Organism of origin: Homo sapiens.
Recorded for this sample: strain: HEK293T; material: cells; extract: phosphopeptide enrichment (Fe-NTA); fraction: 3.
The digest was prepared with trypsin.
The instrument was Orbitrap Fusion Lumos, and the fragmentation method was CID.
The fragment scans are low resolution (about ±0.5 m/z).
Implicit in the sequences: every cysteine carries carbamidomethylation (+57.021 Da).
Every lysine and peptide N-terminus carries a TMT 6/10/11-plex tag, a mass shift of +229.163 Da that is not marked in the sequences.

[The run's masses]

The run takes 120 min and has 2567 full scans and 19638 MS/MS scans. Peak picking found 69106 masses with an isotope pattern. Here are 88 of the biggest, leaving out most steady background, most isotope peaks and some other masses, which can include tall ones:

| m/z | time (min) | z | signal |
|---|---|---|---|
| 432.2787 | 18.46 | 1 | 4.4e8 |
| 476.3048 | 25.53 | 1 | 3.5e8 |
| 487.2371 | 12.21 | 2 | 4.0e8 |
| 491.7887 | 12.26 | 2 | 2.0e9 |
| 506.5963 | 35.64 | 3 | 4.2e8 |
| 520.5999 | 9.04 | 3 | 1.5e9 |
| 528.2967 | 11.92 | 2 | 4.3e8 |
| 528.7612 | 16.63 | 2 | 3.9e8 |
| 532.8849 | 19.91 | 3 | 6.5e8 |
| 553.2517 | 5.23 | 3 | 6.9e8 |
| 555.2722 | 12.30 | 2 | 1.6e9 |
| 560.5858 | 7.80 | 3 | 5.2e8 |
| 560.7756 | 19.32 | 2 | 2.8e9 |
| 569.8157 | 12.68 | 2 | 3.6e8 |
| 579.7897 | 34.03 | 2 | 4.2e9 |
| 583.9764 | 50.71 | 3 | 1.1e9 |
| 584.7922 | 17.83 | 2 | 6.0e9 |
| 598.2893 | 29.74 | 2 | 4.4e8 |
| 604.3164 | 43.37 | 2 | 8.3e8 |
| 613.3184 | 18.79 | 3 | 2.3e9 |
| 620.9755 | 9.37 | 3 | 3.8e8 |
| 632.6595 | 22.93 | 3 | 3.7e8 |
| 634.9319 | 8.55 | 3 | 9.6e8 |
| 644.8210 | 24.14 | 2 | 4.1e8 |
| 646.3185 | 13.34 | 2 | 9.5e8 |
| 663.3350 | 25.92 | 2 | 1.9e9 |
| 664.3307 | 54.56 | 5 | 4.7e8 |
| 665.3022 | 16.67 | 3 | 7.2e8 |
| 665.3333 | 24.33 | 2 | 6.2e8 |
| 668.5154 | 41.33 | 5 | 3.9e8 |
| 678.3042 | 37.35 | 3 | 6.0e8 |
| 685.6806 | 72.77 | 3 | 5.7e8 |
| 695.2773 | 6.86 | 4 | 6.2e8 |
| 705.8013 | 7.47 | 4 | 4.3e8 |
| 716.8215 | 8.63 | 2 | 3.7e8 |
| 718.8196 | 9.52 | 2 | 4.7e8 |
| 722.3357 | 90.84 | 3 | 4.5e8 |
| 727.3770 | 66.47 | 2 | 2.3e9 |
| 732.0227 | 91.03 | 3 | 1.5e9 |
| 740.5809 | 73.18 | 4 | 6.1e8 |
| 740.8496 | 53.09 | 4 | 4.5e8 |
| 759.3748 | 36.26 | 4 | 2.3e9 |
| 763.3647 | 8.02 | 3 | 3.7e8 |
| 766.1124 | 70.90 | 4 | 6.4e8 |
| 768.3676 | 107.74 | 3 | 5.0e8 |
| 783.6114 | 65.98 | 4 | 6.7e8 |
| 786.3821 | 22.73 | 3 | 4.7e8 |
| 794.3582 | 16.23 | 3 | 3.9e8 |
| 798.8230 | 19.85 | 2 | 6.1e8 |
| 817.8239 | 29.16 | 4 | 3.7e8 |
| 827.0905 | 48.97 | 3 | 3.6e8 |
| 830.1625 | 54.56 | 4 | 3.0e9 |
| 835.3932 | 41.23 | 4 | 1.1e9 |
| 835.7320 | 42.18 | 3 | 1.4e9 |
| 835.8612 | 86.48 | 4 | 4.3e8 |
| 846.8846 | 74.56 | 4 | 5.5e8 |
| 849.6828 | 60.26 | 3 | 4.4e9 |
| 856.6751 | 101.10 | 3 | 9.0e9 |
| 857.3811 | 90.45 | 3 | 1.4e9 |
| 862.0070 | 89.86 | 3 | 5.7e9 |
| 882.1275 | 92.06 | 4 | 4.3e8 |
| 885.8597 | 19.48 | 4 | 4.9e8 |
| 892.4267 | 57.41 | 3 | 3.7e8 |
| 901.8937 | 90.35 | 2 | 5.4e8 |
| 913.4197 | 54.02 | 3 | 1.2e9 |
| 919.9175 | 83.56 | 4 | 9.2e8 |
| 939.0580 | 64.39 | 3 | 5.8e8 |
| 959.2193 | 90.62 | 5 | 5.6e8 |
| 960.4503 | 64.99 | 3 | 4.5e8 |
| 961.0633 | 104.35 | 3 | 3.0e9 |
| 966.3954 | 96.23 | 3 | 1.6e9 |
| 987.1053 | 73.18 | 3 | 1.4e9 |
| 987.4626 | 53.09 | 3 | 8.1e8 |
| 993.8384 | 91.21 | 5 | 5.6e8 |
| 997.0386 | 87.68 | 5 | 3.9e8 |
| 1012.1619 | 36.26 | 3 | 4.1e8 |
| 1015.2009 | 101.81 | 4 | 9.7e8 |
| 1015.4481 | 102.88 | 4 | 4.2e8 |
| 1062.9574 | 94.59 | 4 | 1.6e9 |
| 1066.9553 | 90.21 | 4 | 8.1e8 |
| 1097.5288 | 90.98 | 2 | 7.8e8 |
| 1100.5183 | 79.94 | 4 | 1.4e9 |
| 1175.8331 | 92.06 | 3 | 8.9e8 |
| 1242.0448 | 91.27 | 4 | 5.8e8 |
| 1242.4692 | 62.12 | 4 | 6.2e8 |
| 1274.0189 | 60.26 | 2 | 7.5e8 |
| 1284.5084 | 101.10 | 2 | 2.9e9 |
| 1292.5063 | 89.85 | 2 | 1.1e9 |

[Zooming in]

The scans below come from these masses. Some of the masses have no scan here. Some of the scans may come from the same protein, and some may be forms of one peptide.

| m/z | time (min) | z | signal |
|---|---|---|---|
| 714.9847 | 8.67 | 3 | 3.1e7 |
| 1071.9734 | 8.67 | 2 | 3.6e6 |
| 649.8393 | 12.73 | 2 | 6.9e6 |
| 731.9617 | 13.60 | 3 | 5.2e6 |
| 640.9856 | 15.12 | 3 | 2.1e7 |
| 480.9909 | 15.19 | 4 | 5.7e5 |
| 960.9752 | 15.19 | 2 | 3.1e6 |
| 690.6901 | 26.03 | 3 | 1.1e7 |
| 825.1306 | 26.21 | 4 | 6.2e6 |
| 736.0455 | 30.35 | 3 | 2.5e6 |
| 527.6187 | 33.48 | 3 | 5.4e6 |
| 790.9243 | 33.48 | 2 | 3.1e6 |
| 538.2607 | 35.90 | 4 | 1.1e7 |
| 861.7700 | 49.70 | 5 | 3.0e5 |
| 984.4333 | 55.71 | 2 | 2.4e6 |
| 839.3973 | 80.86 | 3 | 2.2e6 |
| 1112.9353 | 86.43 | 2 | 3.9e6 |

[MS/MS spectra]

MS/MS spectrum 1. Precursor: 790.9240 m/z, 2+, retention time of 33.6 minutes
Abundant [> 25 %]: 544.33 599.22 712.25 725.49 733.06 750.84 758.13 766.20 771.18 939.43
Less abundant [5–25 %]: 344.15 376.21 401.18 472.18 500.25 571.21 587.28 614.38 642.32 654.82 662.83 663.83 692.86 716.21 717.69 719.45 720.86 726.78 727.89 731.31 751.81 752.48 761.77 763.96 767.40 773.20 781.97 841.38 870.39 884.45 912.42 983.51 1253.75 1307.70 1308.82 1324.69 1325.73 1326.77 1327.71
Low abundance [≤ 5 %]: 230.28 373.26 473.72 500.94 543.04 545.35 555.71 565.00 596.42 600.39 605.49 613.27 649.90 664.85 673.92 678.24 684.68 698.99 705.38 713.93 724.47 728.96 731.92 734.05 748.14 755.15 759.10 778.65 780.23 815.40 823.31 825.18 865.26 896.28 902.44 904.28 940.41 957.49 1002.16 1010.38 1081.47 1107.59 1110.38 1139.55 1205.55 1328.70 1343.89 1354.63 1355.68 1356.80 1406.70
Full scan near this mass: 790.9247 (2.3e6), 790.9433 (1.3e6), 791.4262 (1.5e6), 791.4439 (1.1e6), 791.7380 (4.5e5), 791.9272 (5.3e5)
Labelled peaks:
* 376.21 = y1 +K
* 544.33 = y3 +PA
* 939.43 = y6 +EVS[Phospho]
* 1010.38 = y7 +A
* 1081.47 = y8 +A
* 344.15 = b1 +N
* 401.18 = b2 +G
* 500.25 = b3 +V
* 571.21 = b4 +A
* 642.32 = b5 +A
* 870.39 = b7 +EV
* 1205.55 = b10 +S[Phospho]PA
* 613.27 = y4-H3PO4
* 841.38 = y6-H3PO4
* 912.42 = y7-H3PO4
* 983.51 = y8-H3PO4
* 1139.55 = y10-H3PO4
* 1107.59 = b10-H3PO4
* 373.26 = a2
* 472.18 = a3
* 614.38 = a5
* 781.97 = precursor-H2O 2+
* 545.35 = y3 M+1
* 940.41 = y6 M+1
Assignment: NGVAAEVS[Phospho]PAK
Confidence: near certain
Alternatives: none close

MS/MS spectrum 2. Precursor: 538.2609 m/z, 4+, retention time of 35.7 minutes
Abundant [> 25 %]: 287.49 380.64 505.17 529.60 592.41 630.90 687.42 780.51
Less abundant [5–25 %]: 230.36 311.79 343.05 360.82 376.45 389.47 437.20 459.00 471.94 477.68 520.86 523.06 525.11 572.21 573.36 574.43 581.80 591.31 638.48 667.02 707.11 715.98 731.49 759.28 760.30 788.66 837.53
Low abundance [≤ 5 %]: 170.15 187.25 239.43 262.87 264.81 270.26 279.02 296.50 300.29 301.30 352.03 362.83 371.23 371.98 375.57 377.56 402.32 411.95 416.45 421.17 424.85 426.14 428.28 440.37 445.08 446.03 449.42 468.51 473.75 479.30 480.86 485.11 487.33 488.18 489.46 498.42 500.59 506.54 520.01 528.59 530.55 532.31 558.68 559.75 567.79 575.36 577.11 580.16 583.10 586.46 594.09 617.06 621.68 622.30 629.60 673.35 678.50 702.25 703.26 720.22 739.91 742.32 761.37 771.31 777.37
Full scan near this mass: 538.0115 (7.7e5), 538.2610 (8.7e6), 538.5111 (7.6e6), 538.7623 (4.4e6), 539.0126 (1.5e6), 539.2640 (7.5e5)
Labelled peaks:
* 376.45 = y1 +K
* 591.31 = y3 +NT
* 777.37 = y5 +GE
* 630.90 = b8 2+
* 687.42 = b9 2+ +I
* 780.51 = b11 2+ +GE
* 837.53 = b12 2+ +N
* 573.36 = y3-H2O
* 311.79 = b3-H3PO4 2+
* 638.48 = b9-H3PO4 2+
* 667.02 = b10-H3PO4 2+
* 731.49 = b11-H3PO4 2+
* 788.66 = b12-H3PO4 2+
* 715.98 = b10 2+ or y11 2+
* 377.56 = y1 M+1
* 574.43 = y3-H2O M+1
Assignment: S[Phospho]RS[Phospho]PESQVIGENTK
Confidence: likely
Alternatives: SRS[Phospho]PES[Phospho]QVIGENTK - long shot

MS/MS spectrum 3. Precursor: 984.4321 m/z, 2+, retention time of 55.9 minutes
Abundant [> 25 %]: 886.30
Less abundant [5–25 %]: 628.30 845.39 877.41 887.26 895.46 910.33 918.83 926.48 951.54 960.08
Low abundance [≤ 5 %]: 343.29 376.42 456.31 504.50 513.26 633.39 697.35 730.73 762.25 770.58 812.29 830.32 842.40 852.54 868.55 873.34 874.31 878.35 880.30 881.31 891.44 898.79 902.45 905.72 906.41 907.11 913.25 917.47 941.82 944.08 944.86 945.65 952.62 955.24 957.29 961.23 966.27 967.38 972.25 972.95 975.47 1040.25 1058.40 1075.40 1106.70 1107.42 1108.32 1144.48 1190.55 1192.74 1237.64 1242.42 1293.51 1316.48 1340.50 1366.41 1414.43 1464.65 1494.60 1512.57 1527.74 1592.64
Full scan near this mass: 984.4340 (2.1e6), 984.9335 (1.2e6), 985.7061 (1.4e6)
Labelled peaks:
* 376.42 = y1 +K
* 504.50 = y2 +Q
* 633.39 = y3 +E
* 762.25 = y4 +E
* 891.44 = y5 +E
* 1058.40 = y6 +S[Phospho]
* 1340.50 = y8 +S[Phospho]D
* 456.31 = b2 +LL
* 628.30 = b4 +GD
* 910.33 = b6 +S[Phospho]D
* 1075.40 = y7-H3PO4
* 1242.42 = y8-H3PO4
* 1414.43 = y10-H3PO4
* 697.35 = b5-H3PO4
* 812.29 = b6-H3PO4
* 1237.64 = b9-H3PO4
* 1494.60 = b11-H3PO4
* 975.47 = precursor-H2O 2+
Assignment: LLGDS[Phospho]DS[Phospho]EEEQK
Confidence: near certain
Alternatives: none close

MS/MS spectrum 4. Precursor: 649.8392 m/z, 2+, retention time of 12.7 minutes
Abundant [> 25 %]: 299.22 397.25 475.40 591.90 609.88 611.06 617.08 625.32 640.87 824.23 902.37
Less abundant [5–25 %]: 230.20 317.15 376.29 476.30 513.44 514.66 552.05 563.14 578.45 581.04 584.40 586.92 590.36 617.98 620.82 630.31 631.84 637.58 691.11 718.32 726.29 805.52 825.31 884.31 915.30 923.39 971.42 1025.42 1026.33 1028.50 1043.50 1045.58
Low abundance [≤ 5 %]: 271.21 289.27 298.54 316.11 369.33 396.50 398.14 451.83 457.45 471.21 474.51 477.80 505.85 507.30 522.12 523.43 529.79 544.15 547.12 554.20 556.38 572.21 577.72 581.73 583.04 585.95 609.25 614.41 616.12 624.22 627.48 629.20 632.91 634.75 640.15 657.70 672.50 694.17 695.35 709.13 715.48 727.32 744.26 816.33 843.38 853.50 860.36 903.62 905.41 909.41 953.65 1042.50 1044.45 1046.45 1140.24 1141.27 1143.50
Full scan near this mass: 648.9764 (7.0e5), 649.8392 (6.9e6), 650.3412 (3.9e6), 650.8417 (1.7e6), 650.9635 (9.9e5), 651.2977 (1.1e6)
Labelled peaks:
* 376.29 = y1 +K
* 475.40 = y2 +V
* 590.36 = y3 +D
* 718.32 = y4 +Q
* 805.52 = y5 +S
* 902.37 = y6 +P
* 397.25 = b1 +S[Phospho]
* 824.23 = b5
* 923.39 = b6 +V
* 563.14 = b3-H2O
* 726.29 = b5-H3PO4
* 905.41 = b6-H2O
* 640.87 = precursor-H2O 2+
* 398.14 = b1 M+1
* 727.32 = b5-H3PO4 M+1
Assignment: S[Phospho]PSQDVK
Confidence: near certain
Alternatives: none close

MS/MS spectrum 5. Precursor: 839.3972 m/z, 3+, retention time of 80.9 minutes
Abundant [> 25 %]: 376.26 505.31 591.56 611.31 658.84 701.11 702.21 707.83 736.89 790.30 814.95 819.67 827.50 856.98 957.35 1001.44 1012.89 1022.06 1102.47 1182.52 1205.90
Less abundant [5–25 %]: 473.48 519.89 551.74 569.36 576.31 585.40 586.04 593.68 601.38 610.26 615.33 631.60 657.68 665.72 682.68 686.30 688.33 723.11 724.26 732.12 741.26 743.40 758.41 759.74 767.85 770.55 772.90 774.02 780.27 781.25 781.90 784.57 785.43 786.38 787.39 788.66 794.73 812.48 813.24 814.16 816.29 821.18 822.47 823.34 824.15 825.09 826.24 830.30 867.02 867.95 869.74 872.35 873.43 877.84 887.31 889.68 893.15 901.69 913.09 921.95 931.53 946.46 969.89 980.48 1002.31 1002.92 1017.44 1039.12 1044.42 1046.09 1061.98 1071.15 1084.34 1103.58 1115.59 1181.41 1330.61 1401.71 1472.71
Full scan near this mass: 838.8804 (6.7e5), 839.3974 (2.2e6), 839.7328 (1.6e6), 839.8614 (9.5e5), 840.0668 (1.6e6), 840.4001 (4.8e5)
Labelled peaks:
* 376.26 = y1 +K
* 505.31 = y2 +E
* 576.31 = y3 +A
* 1044.42 = y7
* 1115.59 = y8 +A
* 593.68 = y9 2+ +A
* 707.83 = y11 2+ +PM
* 758.41 = y12 2+ +T
* 686.30 = b4
* 872.35 = b6 +GE
* 1001.44 = b7 +E
* 1102.47 = b8 +T
* 1330.61 = b10 +PM
* 665.72 = b10 2+
* 1401.71 = b11 +A
* 701.11 = b11 2+
* 1472.71 = b12 +A
* 736.89 = b12 2+
* 1071.15 = b18 2+
* 702.21 = y5-H3PO4
* 946.46 = y7-H3PO4
* 1017.44 = y8-H3PO4
* 867.02 = y15-H3PO4 2+
* 591.56 = b9-H2O 2+
* 921.95 = b16-H3PO4 2+
* 957.35 = b17-H3PO4 2+
* 1022.06 = b18-H3PO4 2+
* 743.40 = b5 or y4
* 887.31 = y14 2+ or b15 2+
* 1002.31 = b7 M+1
* 1103.58 = b8 M+1
Assignment: TELLGEETPMAADEGS[Phospho]AEK
Confidence: near certain
Alternatives: none close

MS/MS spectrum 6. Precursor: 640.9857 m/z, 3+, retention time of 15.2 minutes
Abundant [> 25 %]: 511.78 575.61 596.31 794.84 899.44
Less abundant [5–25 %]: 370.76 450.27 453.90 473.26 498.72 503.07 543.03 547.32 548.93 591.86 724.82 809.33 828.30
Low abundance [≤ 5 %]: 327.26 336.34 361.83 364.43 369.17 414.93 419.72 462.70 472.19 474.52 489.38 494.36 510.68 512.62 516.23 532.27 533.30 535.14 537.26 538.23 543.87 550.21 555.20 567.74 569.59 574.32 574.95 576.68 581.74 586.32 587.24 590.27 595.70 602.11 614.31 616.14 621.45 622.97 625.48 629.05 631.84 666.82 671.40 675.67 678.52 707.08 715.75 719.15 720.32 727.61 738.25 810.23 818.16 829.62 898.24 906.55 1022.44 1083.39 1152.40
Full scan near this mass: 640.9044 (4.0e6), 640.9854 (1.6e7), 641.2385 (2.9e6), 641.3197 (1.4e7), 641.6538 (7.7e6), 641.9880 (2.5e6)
Labelled peaks:
* 473.26 = y2 +PK
* 671.40 = y4 +PT
* 336.34 = y4 2+
* 511.78 = y7 2+ +PSS[Phospho]
* 547.32 = y8 2+ +A
* 828.30 = b6
* 899.44 = b7 +A
* 450.27 = b7 2+
* 370.76 = y5-H3PO4 2+
* 1152.40 = b10-H3PO4
* 503.07 = y7-H2O 2+ or y7-NH3 2+
Assignment: PNNSGEAPSS[Phospho]PTPK
Confidence: near certain
Alternatives: none close

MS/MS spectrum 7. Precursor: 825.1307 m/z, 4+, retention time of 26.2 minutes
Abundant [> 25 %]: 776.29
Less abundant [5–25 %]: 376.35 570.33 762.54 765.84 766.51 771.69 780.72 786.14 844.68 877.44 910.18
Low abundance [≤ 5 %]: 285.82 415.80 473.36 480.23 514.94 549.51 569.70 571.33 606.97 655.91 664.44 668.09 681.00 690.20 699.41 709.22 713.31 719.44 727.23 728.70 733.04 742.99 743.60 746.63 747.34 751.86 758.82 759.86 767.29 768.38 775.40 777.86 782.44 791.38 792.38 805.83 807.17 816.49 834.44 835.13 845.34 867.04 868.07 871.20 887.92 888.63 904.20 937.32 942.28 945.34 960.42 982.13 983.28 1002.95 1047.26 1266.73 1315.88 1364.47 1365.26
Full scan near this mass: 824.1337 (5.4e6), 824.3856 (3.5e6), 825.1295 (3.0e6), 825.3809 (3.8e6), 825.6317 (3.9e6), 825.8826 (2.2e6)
Labelled peaks:
* 376.35 = y1 +K
* 473.36 = y2 +P
* 570.33 = y3 +P
* 285.82 = y3 2+
* 765.84 = y9 2+
* 549.51 = y10 3+ +D
* 887.92 = y11 2+ +E
* 780.72 = y15 3+
* 762.54 = b8 2+
* 514.94 = b5-H3PO4 2+
* 777.86 = b9-H3PO4 2+
* 1315.88 = b16-H3PO4 2+
* 877.44 = b16-H3PO4 3+
* 910.18 = b16 3+ or b17-H3PO4 3+
* 571.33 = y3 M+1
Assignment: NKEES[Phospho]S[Phospho]DDEDKESEEEPPK
Confidence: near certain
Alternatives: none close

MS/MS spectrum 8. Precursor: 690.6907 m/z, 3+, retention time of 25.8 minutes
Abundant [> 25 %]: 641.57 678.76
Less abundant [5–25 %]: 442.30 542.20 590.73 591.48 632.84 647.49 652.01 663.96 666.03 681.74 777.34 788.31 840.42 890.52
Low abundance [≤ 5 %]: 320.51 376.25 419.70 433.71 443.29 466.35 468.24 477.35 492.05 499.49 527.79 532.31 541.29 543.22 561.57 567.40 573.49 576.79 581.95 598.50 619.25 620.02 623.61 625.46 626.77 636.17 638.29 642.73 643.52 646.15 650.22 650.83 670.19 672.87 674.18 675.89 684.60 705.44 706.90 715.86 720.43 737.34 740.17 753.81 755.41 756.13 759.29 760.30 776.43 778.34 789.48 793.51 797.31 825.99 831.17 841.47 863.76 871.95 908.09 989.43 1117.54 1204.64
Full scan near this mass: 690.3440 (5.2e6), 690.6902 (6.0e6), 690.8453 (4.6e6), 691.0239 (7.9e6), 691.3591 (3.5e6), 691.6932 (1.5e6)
Labelled peaks:
* 376.25 = y1 +K
* 777.34 = y5
* 890.52 = y6 +I
* 715.86 = y11 2+
* 737.34 = b4
* 433.71 = b5 2+ +E
* 541.29 = b7 2+ +SQ
* 647.49 = b9 2+ +VI
* 675.89 = b10 2+ +G
* 598.50 = b9-H3PO4 2+
* 788.31 = b12-H2O 2+
* 542.20 = b3-H3PO4 or b8-H3PO4 2+
* 778.34 = y5 M+1
Assignment: SRS[Phospho]PESQVIGENTK
Confidence: very likely
Alternatives: S[Phospho]RSPESQVIGENTK - long shot

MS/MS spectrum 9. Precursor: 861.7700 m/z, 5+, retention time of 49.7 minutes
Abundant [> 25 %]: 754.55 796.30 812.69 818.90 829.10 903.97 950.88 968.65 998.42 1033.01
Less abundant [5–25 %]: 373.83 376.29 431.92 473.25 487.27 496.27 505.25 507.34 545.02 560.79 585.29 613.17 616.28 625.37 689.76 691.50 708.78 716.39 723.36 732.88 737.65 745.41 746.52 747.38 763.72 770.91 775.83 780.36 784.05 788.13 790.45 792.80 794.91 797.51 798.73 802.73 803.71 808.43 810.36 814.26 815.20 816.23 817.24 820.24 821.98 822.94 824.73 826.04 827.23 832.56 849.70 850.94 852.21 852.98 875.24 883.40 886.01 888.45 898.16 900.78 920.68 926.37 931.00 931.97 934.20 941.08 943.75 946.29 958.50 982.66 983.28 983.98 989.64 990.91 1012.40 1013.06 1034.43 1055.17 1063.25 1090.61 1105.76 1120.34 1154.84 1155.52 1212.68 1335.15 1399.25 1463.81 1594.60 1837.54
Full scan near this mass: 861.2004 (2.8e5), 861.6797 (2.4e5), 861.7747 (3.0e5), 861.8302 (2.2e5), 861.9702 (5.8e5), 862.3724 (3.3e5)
Labelled peaks:
* 376.29 = y1 +K
* 505.25 = y2 +E
* 431.92 = y3 2+ +K
* 496.27 = y4 2+ +E
* 560.79 = y5 2+ +E
* 625.37 = y6 2+ +E
* 754.55 = y8 2+ +EE
* 818.90 = y9 2+ +E
* 883.40 = y10 2+ +E
* 941.08 = y11 2+ +D
* 998.42 = y12 2+ +D
* 1063.25 = y13 2+ +E
* 585.29 = b3 +EPE
* 716.39 = b4 +M
* 691.50 = b10 2+
* 903.97 = b13 2+ +S[Phospho]EE
* 968.65 = b14 2+ +E
* 1033.01 = b15 2+ +E
* 1090.61 = b16 2+ +D
* 1154.84 = b17 2+ +E
* 1212.68 = b18 2+ +D
* 1399.25 = b21 2+ +DEE
* 1463.81 = b22 2+ +E
* 487.27 = y2-H2O
* 983.98 = b15-H3PO4 2+
* 790.45 = b12-H3PO4 2+ or y15 3+
* 1120.34 = y14 2+ or y5
Assignment: EPEMPGPREES[Phospho]EEEEDEDDEEEEEEEKEK via the M+1 peak
Confidence: near certain
Alternatives: none close

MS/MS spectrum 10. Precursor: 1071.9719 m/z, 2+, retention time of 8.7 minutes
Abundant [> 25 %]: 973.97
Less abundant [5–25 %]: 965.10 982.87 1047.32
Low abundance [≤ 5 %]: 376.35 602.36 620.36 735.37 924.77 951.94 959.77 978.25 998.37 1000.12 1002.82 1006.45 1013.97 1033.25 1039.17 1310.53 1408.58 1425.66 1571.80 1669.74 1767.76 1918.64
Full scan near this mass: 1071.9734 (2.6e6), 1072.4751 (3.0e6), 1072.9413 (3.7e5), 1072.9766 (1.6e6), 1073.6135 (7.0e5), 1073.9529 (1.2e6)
Labelled peaks:
* 376.35 = y1 +K
* 620.36 = y3 +ED
* 735.37 = y4 +D
* 959.77 = b4
* 1408.58 = b7 +S[Phospho]S[Phospho]D
* 1767.76 = b10 +DED
* 602.36 = y3-H2O
* 1310.53 = b7-H3PO4
* 1425.66 = b8-H3PO4
* 1669.74 = b10-H3PO4
Assignment: NKEES[Phospho]S[Phospho]DDEDK
Confidence: very likely
Alternatives: none close

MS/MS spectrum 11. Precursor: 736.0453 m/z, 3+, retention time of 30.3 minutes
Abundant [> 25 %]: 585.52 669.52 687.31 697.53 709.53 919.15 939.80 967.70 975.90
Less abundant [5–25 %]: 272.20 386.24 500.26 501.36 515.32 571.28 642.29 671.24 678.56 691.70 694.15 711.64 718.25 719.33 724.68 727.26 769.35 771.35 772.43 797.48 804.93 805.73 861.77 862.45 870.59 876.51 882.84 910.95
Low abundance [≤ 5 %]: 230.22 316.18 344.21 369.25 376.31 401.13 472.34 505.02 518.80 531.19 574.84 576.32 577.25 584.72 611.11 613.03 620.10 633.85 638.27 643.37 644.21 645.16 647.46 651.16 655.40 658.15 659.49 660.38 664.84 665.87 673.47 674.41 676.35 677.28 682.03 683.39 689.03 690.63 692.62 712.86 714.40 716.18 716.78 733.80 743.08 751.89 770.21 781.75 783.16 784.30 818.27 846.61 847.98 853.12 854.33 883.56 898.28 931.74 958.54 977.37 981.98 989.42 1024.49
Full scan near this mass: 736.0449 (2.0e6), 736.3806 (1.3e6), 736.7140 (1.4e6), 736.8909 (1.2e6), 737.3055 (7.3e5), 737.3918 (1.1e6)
Relative to scan 1, the neutral mass is about 625.28 Da heavier. Recurring here: scan 1's b1, b3, b4 and b7.
Labelled peaks:
* 272.20 = y2 +PR
* 386.24 = y3 +N
* 515.32 = y4 +E
* 585.52 = y8 2+
* 718.25 = y10 2+ +VS[Phospho]
* 344.21 = b1 +N
* 500.26 = b3 +GV
* 571.28 = b4 +A
* 771.35 = b6 +AE
* 870.59 = b7 +V
* 910.95 = b13 2+
* 709.53 = y10-H2O 2+
* 804.93 = y13-H3PO4 2+
* 797.48 = b12-H3PO4 2+
* 862.45 = b13-H3PO4 2+
* 919.15 = b14-H3PO4 2+
* 967.70 = b15-H3PO4 2+
* 472.34 = a3
* 772.43 = b6 M+1
Assignment: NGVAAEVS[Phospho]PAKEENPR
Confidence: near certain
Alternatives: none close

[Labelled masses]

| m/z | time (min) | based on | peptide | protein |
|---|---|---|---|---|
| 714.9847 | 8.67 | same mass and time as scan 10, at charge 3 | NKEES[Phospho]S[Phospho]DDEDK | DEK |
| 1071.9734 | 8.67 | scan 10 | NKEES[Phospho]S[Phospho]DDEDK | DEK |
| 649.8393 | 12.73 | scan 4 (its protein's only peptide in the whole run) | S[Phospho]PSQDVK | NUFIP1 (or a close relative) (rests on one peptide) |
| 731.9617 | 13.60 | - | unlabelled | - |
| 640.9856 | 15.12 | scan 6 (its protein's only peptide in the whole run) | PNNSGEAPSS[Phospho]PTPK | LIG3 (rests on one peptide) |
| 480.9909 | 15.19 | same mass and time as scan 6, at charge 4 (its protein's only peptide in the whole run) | PNNSGEAPSS[Phospho]PTPK | LIG3 (rests on one peptide) |
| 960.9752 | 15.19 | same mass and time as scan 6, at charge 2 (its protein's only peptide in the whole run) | PNNSGEAPSS[Phospho]PTPK | LIG3 (rests on one peptide) |
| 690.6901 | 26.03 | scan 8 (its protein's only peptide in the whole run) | SRS[Phospho]PESQVIGENTK (site uncertain) | ZRANB2 (rests on one peptide) |
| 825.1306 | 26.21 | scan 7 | NKEES[Phospho]S[Phospho]DDEDKESEEEPPK | DEK |
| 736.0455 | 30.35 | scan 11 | NGVAAEVS[Phospho]PAKEENPR | HIRIP3 |
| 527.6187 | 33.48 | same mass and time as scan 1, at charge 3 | NGVAAEVS[Phospho]PAK | HIRIP3 |
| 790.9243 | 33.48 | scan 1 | NGVAAEVS[Phospho]PAK | HIRIP3 |
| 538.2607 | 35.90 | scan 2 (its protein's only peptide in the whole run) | S[Phospho]RS[Phospho]PESQVIGENTK (site uncertain) | ZRANB2 (rests on one peptide) |
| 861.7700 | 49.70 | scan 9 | EPEMPGPREES[Phospho]EEEEDEDDEEEEEEEKEK via the M+1 peak | DEK |
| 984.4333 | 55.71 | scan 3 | LLGDS[Phospho]DS[Phospho]EEEQK | HIRIP3 |
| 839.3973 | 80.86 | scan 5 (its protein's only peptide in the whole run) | TELLGEETPMAADEGS[Phospho]AEK | EHMT1 (rests on one peptide) |
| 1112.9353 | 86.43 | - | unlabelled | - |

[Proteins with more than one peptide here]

- Scans 1, 3 and 11: 3 peptides of HIRA-interacting protein 3 (HIRIP3, Q9BW71). These scans cover residues 118-133 and 285-296 of its 556 residues.
- Scans 7, 9 and 10: 3 peptides of Protein DEK (DEK, P35659). These scans cover residues 22-50 and 239-257 of its 375 residues.